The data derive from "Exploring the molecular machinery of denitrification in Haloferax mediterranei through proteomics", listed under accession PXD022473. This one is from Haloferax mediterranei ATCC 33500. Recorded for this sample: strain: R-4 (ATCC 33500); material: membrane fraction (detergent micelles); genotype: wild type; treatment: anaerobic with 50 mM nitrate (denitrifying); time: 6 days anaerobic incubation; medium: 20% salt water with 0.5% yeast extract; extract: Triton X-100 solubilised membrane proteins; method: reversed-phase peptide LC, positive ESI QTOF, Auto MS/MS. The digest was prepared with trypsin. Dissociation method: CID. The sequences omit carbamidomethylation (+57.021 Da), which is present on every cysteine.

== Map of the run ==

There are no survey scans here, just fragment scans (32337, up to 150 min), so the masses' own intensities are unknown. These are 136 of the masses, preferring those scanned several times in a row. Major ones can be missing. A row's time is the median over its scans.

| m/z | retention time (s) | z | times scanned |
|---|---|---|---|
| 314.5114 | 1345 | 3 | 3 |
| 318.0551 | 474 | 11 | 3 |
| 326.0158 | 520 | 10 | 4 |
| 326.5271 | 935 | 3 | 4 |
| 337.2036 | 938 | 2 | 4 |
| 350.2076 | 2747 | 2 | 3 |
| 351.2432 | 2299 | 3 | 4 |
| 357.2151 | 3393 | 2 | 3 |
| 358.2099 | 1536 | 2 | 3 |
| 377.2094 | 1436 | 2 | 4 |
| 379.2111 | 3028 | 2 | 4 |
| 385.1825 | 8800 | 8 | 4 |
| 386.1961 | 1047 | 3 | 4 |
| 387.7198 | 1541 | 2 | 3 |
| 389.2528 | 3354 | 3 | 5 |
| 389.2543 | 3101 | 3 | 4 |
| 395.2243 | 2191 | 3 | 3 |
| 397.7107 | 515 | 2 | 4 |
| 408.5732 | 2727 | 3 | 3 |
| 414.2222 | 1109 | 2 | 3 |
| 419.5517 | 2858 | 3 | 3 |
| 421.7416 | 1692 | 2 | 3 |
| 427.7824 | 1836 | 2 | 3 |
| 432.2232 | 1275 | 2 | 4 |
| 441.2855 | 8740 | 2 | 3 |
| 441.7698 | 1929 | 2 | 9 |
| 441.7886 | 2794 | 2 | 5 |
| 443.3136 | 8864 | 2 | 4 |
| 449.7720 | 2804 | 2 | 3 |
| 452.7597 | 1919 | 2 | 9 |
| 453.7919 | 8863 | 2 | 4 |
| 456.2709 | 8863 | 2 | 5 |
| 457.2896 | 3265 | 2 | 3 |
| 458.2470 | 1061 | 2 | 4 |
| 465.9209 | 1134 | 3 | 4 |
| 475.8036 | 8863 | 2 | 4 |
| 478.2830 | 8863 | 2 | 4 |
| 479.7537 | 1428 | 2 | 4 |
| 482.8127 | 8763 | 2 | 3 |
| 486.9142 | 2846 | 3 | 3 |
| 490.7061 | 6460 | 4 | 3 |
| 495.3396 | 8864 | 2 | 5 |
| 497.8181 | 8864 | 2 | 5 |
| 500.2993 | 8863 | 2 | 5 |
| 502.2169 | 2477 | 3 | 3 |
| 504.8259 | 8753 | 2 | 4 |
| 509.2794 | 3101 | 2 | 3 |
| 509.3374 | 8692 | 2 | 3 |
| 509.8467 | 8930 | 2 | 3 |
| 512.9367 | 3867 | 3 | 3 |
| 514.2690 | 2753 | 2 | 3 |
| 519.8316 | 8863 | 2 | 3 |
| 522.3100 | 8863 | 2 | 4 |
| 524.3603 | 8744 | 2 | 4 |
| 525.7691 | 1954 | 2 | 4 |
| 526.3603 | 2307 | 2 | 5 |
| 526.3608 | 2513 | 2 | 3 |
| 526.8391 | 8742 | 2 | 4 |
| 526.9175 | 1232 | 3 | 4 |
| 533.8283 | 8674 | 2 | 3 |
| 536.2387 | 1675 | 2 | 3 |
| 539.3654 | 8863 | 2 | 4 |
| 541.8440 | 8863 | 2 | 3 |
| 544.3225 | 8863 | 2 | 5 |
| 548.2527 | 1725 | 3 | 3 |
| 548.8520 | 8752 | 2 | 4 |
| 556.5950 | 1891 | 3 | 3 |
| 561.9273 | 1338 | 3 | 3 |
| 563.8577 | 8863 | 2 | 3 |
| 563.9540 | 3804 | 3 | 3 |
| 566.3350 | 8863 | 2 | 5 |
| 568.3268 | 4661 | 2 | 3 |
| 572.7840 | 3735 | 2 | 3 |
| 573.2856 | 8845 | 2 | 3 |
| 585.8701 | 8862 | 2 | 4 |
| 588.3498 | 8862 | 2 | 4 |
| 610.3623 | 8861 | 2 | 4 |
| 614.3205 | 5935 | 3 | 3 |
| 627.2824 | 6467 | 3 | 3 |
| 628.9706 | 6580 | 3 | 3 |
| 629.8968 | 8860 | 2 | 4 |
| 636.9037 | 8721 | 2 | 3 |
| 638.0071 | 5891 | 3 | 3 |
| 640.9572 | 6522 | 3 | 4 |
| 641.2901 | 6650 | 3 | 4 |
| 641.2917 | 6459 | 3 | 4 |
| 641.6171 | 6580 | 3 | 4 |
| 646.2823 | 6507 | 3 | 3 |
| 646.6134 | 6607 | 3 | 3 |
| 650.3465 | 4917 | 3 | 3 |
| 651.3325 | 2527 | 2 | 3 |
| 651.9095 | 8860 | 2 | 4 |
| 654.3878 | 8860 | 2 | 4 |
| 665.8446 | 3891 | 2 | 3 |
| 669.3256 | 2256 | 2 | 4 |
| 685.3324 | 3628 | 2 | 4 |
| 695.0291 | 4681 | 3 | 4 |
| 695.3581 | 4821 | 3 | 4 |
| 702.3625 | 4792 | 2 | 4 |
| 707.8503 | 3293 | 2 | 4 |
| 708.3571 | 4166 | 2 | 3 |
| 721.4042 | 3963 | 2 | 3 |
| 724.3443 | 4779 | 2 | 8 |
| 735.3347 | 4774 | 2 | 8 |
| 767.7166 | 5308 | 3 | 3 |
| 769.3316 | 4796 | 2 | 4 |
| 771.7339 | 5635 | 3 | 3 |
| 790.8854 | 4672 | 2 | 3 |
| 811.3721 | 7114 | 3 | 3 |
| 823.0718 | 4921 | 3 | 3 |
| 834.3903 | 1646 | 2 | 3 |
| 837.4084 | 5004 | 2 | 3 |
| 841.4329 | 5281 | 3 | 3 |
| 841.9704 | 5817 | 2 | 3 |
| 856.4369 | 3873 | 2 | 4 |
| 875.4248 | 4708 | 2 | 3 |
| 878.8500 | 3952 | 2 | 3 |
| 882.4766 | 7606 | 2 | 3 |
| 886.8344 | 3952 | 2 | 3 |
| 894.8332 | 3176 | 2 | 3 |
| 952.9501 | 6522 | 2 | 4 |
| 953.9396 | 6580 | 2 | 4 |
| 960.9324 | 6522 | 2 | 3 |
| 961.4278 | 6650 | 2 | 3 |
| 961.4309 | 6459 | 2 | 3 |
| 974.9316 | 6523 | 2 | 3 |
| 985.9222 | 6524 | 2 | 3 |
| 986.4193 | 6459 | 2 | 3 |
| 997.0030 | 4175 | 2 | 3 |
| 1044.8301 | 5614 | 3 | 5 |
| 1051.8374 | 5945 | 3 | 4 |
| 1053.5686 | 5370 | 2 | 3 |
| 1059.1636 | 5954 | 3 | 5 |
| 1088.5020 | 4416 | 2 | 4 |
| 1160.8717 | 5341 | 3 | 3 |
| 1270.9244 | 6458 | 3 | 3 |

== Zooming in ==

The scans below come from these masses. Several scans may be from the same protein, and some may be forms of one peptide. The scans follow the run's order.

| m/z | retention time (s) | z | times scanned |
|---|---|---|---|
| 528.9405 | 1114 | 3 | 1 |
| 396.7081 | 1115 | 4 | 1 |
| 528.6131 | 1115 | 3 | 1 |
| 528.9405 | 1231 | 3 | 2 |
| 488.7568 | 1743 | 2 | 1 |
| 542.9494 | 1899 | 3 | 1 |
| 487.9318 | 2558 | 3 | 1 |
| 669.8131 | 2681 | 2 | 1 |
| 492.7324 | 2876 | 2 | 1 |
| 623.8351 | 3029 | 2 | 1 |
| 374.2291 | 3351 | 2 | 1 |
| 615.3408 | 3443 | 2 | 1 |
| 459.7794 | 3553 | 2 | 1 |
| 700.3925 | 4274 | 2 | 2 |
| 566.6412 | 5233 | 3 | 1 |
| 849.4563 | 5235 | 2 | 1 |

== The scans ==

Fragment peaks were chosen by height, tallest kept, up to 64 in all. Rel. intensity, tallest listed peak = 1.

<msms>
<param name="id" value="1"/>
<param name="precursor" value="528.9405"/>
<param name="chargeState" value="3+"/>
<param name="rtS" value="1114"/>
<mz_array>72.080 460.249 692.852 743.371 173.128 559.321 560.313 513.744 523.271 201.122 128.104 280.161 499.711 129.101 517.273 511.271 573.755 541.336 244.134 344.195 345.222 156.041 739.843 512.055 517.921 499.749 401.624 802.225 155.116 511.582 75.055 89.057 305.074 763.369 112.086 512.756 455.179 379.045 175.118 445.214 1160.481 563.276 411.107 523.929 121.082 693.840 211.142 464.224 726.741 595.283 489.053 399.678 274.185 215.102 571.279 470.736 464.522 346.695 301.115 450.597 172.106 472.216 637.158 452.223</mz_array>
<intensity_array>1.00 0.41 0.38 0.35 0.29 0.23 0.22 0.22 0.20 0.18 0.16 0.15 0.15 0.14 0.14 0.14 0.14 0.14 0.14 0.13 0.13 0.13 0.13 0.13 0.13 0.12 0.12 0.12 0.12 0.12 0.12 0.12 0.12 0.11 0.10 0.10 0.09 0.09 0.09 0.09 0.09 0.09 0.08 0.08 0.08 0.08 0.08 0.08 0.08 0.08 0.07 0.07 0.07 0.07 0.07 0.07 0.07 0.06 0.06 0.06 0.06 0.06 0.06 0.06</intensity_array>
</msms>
Matches:
1. VTSRPGQDGQVN(deam)AVR [99%]
Annotation: 72.080 Imm-V | 112.086 Imm-R-NH3 | 173.128 a2 | 175.118 y1 | 201.122 b2 | 215.102 internal-VN(deam) | 274.185 y2 | 280.161 y5++ | 301.115 internal-GQD | 344.195 y6++ | 345.222 y3 | 460.249 y4 | 513.744 b10++ | 523.271 precursor-NH3+++ | 559.321 y5 | 563.276 b11++ | 571.279 y11++ | 692.852 y13++ | 743.371 y14++

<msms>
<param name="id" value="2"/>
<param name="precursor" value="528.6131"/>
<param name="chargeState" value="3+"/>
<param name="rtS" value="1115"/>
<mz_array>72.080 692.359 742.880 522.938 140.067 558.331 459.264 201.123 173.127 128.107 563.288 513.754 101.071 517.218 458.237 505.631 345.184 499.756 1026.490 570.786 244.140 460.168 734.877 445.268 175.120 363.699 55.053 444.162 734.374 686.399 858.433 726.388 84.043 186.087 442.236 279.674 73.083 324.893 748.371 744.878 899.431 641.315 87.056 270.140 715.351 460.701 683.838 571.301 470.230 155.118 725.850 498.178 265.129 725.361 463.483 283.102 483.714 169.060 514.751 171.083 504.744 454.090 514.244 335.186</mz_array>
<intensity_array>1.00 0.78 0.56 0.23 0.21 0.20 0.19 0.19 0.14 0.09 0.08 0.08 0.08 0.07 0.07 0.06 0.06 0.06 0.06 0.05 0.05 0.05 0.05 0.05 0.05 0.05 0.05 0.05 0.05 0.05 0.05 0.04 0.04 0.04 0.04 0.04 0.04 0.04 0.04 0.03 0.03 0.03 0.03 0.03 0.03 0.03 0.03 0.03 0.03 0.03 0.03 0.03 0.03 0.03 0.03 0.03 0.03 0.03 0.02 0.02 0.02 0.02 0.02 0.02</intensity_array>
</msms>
Against scan 1, this peptide measures about 0.98 Da lighter. The peaks in common include scan 1's b2, b10++, b11++ and y1. Moved by the same mass, divided by the ion's charge: that scan's y4 to 459.264, y5 to 558.331, y5++ to 279.674, y11++ to 570.786, y13++ to 692.359.
Matches:
1. VTSRPGQDGQVNAVR [99%]
Annotation: 72.080 Imm-V | 73.083 Imm-V 13C | 84.043 Imm-Q-NH3 | 87.056 Imm-N | 101.071 Imm-Q | 173.127 a2 | 175.120 y1 | 186.087 internal-GQ | 201.123 b2 | 244.140 internal-SR | 270.140 b3-H2O | 279.674 y5++ | 335.186 y6-NH3++ | 363.699 b7++ | 442.236 y4-NH3 | 459.264 y4 | 504.744 b10-H2O++ | 513.754 b10++ | 522.938 precursor-NH3+++ | 558.331 y5 | 563.288 b11++ | 570.786 y11++ | 683.838 y13-NH3++ | 686.399 y6 | 692.359 y13++ | 726.388 b7 | 734.374 y14-NH3++ | 734.877 y14-NH3++ 13C | 742.880 y14++ | 858.433 y8 | 1026.490 b10

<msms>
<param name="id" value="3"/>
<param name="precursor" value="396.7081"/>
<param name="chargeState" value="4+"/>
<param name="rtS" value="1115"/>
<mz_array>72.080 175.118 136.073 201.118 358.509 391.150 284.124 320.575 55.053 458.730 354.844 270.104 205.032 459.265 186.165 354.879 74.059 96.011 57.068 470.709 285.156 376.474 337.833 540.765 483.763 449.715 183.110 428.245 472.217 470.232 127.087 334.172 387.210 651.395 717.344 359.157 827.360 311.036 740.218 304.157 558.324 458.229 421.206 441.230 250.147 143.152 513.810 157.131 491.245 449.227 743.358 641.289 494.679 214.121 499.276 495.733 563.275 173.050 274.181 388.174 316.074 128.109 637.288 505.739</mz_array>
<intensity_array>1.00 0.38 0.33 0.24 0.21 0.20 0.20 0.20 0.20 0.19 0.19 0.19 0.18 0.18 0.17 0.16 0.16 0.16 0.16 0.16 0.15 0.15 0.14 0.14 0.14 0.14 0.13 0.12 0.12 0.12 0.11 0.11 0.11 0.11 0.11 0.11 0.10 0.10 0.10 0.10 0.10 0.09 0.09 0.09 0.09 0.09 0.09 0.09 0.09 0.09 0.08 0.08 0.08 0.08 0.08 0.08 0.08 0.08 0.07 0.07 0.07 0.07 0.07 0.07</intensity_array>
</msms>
Same neutral mass as scan 2, at another charge and at about the same time. Recurring here: that scan's b2, b11++, y1, y4 and y5.
Matches:
1. VTSRPGQDGQVNAVR [90%]
Annotation: 72.080 Imm-V | 74.059 Imm-T | 175.118 y1 | 183.110 b2-H2O | 201.118 b2 | 214.121 b4-NH3++ | 274.181 y2 | 421.206 b8++ | 449.715 b9++ | 459.265 y4 | 558.324 y5 | 563.275 b11++

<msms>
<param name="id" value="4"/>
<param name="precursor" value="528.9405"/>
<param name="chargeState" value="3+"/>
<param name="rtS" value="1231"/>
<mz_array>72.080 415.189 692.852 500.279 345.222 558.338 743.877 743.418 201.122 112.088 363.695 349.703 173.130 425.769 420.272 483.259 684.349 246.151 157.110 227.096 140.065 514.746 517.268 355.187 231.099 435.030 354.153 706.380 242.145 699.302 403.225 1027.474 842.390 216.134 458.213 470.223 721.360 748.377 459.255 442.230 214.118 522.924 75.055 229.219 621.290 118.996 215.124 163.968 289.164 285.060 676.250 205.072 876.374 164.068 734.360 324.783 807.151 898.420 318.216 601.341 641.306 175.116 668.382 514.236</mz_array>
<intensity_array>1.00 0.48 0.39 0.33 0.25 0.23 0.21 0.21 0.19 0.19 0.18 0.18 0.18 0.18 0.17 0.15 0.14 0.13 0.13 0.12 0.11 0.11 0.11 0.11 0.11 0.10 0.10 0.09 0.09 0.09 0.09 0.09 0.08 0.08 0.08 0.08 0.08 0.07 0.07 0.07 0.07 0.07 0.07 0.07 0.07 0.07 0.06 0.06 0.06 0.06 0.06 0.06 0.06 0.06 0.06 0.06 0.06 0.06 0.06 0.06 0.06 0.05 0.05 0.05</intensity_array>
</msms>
Matches:
1. VTSRPGQ(deam)DGQVNAVR [40%]
Annotation: 72.080 Imm-V | 112.088 Imm-R-NH3 | 173.130 a2 | 175.116 y1 | 201.122 b2 | 214.118 b4-NH3++ | 345.222 y3 | 355.187 b7-H2O++ | 363.695 y7-NH3++ | 442.230 y4-NH3 | 459.255 y4 | 514.236 b10++ | 558.338 y5 | 684.349 y13-NH3++ | 692.852 y13++ | 734.360 y14-H2O++ | 743.418 y7 | 842.390 b8 | 1027.474 b10

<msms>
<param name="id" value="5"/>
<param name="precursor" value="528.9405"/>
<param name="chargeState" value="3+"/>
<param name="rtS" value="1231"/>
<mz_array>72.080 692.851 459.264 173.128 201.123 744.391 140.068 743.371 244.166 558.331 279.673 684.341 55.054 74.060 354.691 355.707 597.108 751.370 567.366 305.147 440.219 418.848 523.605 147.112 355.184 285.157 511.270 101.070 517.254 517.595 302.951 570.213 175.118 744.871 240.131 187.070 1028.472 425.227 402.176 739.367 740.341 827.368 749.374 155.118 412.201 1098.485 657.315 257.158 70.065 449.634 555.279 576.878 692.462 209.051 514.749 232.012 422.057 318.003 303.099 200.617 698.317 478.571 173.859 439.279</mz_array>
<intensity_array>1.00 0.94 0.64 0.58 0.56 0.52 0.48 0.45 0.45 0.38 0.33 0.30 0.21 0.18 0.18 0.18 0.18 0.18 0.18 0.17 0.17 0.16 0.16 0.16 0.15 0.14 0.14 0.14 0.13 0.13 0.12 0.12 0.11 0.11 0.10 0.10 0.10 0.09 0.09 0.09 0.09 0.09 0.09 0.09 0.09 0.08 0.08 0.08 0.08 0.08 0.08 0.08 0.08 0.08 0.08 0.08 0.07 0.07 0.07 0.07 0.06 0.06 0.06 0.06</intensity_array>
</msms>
Same precursor as scan 1, but 2 min later. A modification may sit on another residue here, which would move the fragments between the two sites. Shared peaks include that scan's b2, y1, y13++ and y14++.
Matches:
1. VTSRPGQDGQ(deam)VNAVR [65%]
Annotation: 70.065 Imm-P | 72.080 Imm-V | 74.060 Imm-T | 101.070 Imm-Q | 173.128 a2 | 175.118 y1 | 187.070 internal-GQ(deam) | 201.123 b2 | 257.158 y2-NH3 | 279.673 y5++ | 285.157 internal-VNA | 354.691 b7-H2O++ | 355.184 b7-NH3++ | 412.201 b8-H2O++ | 459.264 y4 | 558.331 y5 | 684.341 y13-NH3++ | 692.851 y13++ | 743.371 y14++ | 744.391 y7

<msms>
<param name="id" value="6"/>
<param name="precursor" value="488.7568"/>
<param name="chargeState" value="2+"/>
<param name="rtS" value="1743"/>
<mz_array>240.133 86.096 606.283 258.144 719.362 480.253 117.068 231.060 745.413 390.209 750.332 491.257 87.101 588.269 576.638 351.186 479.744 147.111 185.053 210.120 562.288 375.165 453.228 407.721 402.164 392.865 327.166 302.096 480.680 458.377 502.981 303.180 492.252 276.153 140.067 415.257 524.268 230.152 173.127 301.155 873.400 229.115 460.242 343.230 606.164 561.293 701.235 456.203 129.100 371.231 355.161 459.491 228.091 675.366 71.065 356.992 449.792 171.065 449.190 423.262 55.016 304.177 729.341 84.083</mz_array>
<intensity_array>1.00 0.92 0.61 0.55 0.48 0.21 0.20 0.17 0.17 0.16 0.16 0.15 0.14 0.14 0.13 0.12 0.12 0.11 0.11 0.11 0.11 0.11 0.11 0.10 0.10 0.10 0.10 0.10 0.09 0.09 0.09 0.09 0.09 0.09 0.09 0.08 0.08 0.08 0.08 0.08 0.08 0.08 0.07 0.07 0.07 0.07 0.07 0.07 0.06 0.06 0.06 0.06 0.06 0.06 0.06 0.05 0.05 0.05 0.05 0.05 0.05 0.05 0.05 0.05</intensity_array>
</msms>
Matches:
1. GSIIDTSAGR [99%]
Annotation: 86.096 Imm-L/I | 230.152 a3 | 240.133 b3-H2O | 258.144 b3 | 303.180 y3 | 351.186 y7-H2O++ | 371.231 b4 | 390.209 y4 | 407.721 y8-H2O++ | 460.242 y9++ | 479.744 precursor-H2O++ | 480.253 precursor-NH3++ | 491.257 y5 | 588.269 y6-H2O | 606.283 y6 | 719.362 y7

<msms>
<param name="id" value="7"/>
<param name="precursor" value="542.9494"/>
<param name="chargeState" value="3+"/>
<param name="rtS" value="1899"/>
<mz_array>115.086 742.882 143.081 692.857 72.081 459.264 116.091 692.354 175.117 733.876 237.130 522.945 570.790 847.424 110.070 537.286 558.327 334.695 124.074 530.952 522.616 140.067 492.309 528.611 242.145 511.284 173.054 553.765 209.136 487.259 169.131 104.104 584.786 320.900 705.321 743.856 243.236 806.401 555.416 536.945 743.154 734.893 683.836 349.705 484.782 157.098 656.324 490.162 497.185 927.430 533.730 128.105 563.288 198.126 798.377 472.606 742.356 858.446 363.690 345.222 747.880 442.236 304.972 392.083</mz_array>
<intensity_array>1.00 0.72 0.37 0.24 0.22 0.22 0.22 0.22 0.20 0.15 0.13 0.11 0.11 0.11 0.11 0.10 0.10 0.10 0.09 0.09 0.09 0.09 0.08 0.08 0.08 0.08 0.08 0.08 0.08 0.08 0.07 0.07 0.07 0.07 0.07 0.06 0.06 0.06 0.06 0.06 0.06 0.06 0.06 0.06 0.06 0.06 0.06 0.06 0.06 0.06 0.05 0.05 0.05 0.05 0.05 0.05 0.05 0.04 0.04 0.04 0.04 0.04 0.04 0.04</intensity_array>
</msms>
Compared with scan 2, the neutral mass is about 43.01 Da heavier. Recurring here: scan 2's y1, y4, y5, y8, y11++, y13++ and y14++. Moved by the same mass, divided by the ion's charge: that scan's b11++ to 584.786.
Matches:
1. (carb)-VTSRPGQDGQVNAVR [85%]
Annotation: 72.081 Imm-V | 115.086 a1 | 143.081 b1 | 173.054 internal-DG | 175.117 y1 | 345.222 y3 | 442.236 y4-NH3 | 459.264 y4 | 487.259 b4 | 536.945 precursor-H2O+++ | 558.327 y5 | 570.790 y11++ | 584.786 b11++ | 683.836 y13-NH3++ | 692.354 y13++ | 692.857 y13++ 13C | 733.876 y14-H2O++ | 742.882 y14++ | 858.446 y8

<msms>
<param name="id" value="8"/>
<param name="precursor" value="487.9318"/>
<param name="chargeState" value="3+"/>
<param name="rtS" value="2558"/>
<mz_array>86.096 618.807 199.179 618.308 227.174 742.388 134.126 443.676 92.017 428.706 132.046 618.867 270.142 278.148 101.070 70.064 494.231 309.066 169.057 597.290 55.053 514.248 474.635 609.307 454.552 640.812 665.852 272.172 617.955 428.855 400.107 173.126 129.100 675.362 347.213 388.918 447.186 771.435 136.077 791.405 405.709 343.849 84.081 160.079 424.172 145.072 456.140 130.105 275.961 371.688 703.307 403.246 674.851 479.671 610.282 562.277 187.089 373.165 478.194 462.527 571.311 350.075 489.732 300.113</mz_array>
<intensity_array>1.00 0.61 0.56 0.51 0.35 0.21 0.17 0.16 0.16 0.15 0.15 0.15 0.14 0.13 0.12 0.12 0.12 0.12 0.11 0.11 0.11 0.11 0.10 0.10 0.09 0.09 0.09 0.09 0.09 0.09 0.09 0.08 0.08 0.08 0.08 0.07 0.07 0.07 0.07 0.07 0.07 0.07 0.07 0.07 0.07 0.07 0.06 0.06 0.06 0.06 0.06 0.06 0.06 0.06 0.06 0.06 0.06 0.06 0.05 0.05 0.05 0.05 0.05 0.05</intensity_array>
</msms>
Matches:
1. LIAGLDHPNEGAVR [60%]
Annotation: 70.064 Imm-P | 86.096 Imm-L/I | 199.179 a2 | 227.174 b2 | 609.307 y12-H2O++ | 618.308 y12++ | 618.807 y12++ 13C | 665.852 y13-H2O++ | 674.851 y13++ | 742.388 y7

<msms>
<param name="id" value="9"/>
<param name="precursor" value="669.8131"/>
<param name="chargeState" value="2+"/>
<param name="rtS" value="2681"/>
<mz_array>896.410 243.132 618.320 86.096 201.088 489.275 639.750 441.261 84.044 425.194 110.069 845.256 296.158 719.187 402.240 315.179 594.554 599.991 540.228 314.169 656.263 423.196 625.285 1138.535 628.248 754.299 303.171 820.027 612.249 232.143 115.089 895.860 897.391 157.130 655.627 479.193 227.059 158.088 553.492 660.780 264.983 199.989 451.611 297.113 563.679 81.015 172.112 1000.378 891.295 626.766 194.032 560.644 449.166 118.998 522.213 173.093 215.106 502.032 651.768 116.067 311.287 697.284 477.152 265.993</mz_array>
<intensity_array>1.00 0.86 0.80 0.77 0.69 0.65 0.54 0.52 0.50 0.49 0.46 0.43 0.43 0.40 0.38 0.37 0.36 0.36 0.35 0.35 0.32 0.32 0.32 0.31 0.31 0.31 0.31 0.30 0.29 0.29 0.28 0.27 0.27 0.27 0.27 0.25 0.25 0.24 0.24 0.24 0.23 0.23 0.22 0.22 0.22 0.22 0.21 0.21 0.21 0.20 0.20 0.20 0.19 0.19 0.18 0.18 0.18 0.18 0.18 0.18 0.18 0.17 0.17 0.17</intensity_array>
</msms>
Matches:
1. EALEDYESVAGR [99%]
Annotation: 84.044 Imm-E-H2O | 86.096 Imm-L/I | 173.093 a2 | 201.088 b2 | 232.143 y2 | 296.158 b3-H2O | 314.169 b3 | 402.240 y4 | 489.275 y5 | 540.228 b5-H2O | 618.320 y6 | 896.410 y8 | 1138.535 y10

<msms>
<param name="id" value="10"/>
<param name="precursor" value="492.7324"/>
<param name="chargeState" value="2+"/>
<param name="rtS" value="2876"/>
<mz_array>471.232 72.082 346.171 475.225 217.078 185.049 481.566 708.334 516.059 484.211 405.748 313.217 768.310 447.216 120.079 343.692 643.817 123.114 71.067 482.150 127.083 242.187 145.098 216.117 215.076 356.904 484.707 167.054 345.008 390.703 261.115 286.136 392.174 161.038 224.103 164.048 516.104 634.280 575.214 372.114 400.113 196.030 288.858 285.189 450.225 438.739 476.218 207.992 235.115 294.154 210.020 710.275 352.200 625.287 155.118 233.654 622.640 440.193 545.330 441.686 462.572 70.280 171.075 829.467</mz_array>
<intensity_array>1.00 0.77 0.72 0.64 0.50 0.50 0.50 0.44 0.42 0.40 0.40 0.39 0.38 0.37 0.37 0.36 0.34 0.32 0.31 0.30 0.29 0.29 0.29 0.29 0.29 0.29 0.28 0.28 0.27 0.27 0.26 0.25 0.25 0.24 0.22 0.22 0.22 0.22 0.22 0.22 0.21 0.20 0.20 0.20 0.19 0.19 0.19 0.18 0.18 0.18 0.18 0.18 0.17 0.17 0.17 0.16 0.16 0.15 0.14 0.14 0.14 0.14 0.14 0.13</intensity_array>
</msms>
Matches: unknown

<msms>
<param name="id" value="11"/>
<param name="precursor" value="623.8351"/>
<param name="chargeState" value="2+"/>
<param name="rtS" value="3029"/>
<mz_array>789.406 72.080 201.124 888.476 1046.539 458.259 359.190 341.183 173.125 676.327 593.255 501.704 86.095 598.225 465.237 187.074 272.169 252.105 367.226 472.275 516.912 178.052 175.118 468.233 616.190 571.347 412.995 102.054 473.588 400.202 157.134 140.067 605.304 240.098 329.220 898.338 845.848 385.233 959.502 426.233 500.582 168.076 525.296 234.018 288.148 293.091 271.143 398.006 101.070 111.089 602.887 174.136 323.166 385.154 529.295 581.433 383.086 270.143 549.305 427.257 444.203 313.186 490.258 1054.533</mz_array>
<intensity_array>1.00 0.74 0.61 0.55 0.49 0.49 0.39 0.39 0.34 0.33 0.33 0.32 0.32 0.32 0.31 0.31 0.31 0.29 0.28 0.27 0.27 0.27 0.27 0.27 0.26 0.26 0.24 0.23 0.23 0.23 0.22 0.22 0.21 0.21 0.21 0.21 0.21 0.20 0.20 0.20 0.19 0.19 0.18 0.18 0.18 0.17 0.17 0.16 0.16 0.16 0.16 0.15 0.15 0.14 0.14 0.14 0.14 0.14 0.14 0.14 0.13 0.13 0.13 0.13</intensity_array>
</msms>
Matches:
1. VTSAVLADDLSR [99%]
Annotation: 72.080 Imm-V | 86.095 Imm-L/I | 173.125 a2 | 175.118 y1 | 201.124 b2 | 270.143 b3-H2O | 341.183 b4-H2O | 359.190 b4 | 458.259 b5 | 490.258 y4 | 571.347 b6 | 676.327 y6 | 789.406 y7 | 888.476 y8 | 959.502 y9 | 1046.539 y10 | 1054.533 b11-H2O

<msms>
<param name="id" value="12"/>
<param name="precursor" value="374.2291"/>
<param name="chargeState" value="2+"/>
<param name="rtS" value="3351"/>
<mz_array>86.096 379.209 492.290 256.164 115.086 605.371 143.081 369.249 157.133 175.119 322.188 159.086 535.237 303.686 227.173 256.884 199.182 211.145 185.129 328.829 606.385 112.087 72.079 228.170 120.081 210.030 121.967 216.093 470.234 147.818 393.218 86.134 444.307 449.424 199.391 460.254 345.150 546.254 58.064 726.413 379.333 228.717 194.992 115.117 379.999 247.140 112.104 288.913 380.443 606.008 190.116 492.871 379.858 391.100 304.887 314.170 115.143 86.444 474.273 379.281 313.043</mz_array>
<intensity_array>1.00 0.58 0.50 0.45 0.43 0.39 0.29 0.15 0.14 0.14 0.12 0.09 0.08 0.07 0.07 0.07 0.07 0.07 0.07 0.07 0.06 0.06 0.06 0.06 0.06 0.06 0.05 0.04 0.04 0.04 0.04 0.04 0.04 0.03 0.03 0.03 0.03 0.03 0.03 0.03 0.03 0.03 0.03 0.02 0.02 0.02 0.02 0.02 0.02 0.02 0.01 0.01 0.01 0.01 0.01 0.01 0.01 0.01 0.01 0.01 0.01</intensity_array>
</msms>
Matches:
1. AALLGFR [99%]
Annotation: 86.096 Imm-L/I | 112.087 Imm-R-NH3 | 115.086 a2 | 120.081 Imm-F | 143.081 b2 | 157.133 internal-AL-CO | 175.119 y1 | 185.129 internal-AL | 227.173 internal-LL | 228.170 a3 | 256.164 b3 | 322.188 y2 | 369.249 b4 | 379.209 y3 | 492.290 y4 | 605.371 y5

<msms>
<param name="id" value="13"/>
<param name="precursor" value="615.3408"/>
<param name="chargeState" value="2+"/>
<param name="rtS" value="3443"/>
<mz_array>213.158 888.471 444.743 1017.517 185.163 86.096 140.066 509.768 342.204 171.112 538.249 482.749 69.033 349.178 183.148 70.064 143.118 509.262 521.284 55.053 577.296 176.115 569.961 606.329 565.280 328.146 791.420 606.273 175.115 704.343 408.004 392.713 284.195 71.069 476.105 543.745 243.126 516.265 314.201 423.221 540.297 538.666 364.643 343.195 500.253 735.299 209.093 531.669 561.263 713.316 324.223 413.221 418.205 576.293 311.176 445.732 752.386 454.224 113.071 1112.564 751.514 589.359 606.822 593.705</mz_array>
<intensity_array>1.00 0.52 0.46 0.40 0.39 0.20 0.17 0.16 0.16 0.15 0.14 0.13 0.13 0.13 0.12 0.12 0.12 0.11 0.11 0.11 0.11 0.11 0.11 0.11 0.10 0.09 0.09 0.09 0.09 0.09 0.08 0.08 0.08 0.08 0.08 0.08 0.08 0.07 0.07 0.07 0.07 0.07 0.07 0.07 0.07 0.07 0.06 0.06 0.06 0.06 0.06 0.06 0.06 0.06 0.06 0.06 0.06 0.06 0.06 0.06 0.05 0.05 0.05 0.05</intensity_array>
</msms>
Matches:
1. VIEPTLDISSR [99%]
Annotation: 70.064 Imm-P | 86.096 Imm-L/I | 175.115 y1 | 185.163 a2 | 213.158 b2 | 314.201 a3 | 328.146 internal-EPT | 342.204 b3 | 349.178 y3 | 444.743 y8++ | 500.253 y9-H2O++ | 509.262 y9++ | 540.297 b5 | 577.296 y5 | 606.329 precursor-H2O++ | 606.822 precursor-NH3++ | 791.420 y7 | 888.471 y8 | 1017.517 y9

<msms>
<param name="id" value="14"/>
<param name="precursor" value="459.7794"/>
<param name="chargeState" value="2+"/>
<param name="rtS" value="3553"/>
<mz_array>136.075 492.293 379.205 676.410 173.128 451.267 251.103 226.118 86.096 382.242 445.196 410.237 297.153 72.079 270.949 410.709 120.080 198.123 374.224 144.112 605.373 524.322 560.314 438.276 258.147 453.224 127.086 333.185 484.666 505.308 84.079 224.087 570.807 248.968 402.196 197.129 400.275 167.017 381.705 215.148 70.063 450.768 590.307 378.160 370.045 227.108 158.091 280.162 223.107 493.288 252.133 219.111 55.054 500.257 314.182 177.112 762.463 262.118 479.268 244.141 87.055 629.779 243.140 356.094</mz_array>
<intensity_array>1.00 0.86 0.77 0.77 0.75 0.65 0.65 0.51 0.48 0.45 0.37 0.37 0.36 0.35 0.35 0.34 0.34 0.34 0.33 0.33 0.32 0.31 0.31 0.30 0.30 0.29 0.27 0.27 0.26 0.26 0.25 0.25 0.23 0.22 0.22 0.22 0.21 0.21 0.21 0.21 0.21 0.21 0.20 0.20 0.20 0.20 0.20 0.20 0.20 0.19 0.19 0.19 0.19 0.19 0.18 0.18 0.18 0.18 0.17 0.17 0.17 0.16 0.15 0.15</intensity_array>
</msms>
Against scan 12, this peptide measures about 171.10 Da heavier. The peaks in common include that scan's y3, y4 and y5. Shifted by that mass: scan 12's b2 to 314.182 (b3 here).
Matches:
1. K(carb)AALLGFR [75%]
2. (carb)-KAALLGFR [15%]
Positional isomers that this scan does not fully resolve.
Annotation under the best match: 86.096 Imm-L/I | 120.080 Imm-F | 144.112 a1 | 158.091 y1-NH3 | 215.148 a2 | 226.118 b2-NH3 | 243.140 b2 | 297.153 b3-NH3 | 314.182 b3 | 374.224 y7++ | 379.205 y3 | 410.237 b4-NH3 | 450.768 precursor-H2O++ | 451.267 precursor-NH3++ | 492.293 y4 | 605.373 y5 | 676.410 y6

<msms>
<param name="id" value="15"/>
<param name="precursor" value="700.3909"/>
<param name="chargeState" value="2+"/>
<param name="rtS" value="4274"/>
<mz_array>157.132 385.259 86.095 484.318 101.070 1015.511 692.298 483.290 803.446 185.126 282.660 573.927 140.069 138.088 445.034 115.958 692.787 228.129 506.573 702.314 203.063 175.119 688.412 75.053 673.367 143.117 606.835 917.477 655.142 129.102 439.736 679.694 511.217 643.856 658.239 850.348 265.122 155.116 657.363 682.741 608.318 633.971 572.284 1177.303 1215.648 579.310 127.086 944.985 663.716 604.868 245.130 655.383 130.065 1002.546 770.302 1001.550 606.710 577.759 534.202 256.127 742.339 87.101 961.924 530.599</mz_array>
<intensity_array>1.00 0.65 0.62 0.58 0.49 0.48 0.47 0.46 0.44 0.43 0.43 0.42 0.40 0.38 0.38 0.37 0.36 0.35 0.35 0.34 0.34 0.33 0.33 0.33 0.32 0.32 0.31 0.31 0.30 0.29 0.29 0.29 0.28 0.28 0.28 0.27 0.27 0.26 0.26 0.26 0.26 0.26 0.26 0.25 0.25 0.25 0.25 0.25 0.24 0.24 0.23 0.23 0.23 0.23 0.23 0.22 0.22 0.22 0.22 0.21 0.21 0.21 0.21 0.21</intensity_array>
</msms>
Matches:
1. IAANLNDGFVPIR [99%]
Annotation: 86.095 Imm-L/I | 157.132 a2 | 175.119 y1 | 185.126 b2 | 385.259 y3 | 483.290 b5 | 484.318 y4 | 608.318 y11++ | 643.856 y12++ | 688.412 y6 | 803.446 y7 | 917.477 y8 | 1015.511 b10 | 1215.648 y11

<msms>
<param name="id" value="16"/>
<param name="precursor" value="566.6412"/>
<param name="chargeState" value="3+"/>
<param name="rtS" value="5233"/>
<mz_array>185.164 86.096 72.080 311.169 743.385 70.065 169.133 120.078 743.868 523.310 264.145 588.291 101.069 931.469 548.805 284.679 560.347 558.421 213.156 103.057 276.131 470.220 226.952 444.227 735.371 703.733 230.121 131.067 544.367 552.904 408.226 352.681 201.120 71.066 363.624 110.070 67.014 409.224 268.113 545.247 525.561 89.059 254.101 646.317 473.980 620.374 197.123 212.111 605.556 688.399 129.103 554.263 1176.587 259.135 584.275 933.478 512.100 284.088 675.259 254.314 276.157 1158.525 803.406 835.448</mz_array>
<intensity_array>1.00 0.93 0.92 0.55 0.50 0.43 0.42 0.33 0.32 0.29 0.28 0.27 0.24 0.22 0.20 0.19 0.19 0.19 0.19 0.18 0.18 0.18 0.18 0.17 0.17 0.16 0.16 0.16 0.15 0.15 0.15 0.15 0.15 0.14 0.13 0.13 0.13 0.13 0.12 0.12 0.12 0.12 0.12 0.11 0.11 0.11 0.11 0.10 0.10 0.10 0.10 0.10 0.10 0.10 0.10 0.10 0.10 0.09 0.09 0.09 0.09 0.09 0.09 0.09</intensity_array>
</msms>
Matches:
1. VIPVNPFQDEILGEK [99%]
Annotation: 70.065 Imm-P | 72.080 Imm-V | 86.096 Imm-L/I | 101.069 Imm-Q | 120.078 Imm-F | 129.103 y1-H2O | 185.164 a2 | 213.156 b2 | 276.157 y2 | 311.169 internal-PVN | 588.291 y10++ | 620.374 b6 | 688.399 y6 | 743.385 y13++ | 803.406 y7 | 931.469 y8

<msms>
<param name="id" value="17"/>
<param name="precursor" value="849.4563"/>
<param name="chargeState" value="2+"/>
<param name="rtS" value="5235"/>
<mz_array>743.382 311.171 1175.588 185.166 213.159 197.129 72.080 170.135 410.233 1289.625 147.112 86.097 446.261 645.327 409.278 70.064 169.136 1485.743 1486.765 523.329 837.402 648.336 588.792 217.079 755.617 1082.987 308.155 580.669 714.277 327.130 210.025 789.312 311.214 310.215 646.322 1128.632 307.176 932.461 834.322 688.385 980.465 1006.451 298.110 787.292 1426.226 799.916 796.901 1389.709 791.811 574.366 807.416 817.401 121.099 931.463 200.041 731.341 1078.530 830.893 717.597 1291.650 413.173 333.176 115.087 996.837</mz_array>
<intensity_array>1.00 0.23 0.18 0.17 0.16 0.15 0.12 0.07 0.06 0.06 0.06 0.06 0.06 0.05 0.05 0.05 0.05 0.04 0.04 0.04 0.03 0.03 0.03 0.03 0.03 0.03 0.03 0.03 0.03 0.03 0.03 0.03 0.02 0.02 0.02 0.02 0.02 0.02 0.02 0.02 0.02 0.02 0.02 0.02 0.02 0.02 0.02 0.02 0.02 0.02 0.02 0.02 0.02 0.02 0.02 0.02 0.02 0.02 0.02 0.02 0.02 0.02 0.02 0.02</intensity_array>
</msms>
The same neutral mass as scan 16, at another charge and at about the same time. Shared peaks include that scan's b2, y6, y8 and y13++.
Matches:
1. VIPVNPFQDEILGEK [99%]
Annotation: 70.064 Imm-P | 72.080 Imm-V | 86.097 Imm-L/I | 147.112 y1 | 185.166 a2 | 197.129 internal-PV | 213.159 b2 | 310.215 b3 | 311.171 internal-PVN | 333.176 y3 | 409.278 b4 | 446.261 y4 | 523.329 b5 | 645.327 y11++ | 688.385 y6 | 743.382 y13++ | 799.916 y14++ | 931.463 y8 | 1078.530 y9 | 1175.588 y10 | 1289.625 y11 | 1485.743 y13

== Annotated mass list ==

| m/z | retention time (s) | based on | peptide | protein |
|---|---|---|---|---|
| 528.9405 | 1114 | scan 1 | VTSRPGQDGQVN(deam)AVR | rps8A |
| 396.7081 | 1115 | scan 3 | VTSRPGQDGQVNAVR | rps8A |
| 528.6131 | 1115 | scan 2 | VTSRPGQDGQVNAVR | rps8A |
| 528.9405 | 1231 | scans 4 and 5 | VTSRPGQDGQ(deam)VNAVR (uncertain) | rps8A, if the peptide is right |
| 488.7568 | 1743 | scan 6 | GSIIDTSAGR | rps8A |
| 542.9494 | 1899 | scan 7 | (carb)-VTSRPGQDGQVNAVR | rps8A |
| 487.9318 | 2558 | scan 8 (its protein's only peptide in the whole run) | LIAGLDHPNEGAVR (uncertain) | sfuC, if the peptide is right (rests on one peptide) |
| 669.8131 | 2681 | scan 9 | EALEDYESVAGR | mvaB |
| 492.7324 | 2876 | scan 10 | unknown | - |
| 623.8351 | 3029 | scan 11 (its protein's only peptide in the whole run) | VTSAVLADDLSR | tp14 (rests on one peptide) |
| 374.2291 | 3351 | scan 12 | AALLGFR | mvaB |
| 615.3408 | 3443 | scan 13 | VIEPTLDISSR | mvaB |
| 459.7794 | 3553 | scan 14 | K(carb)AALLGFR (site uncertain) | mvaB |
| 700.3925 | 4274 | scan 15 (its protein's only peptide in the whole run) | IAANLNDGFVPIR | Thioredoxin domain-containing protein (M0IVV0) (rests on one peptide) |
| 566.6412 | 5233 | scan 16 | VIPVNPFQDEILGEK | CoA-binding protein (I3R4Q0) |
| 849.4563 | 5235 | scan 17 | VIPVNPFQDEILGEK | CoA-binding protein (I3R4Q0) |

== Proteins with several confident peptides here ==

- Scans 1, 2, 3, 6 and 7: 2 peptides of Small ribosomal subunit protein eS8 (rps8A, I3R757). These scans cover residues 95-104 and 107-121 of its 125 residues. Scans 4 and 5 may belong here too.
- Scans 9, 12, 13 and 14: 4 peptides of Hydroxymethylglutaryl-CoA synthase (mvaB, I3R799). These scans cover residues 221-232, 253-260 and 315-325 of its 445 residues.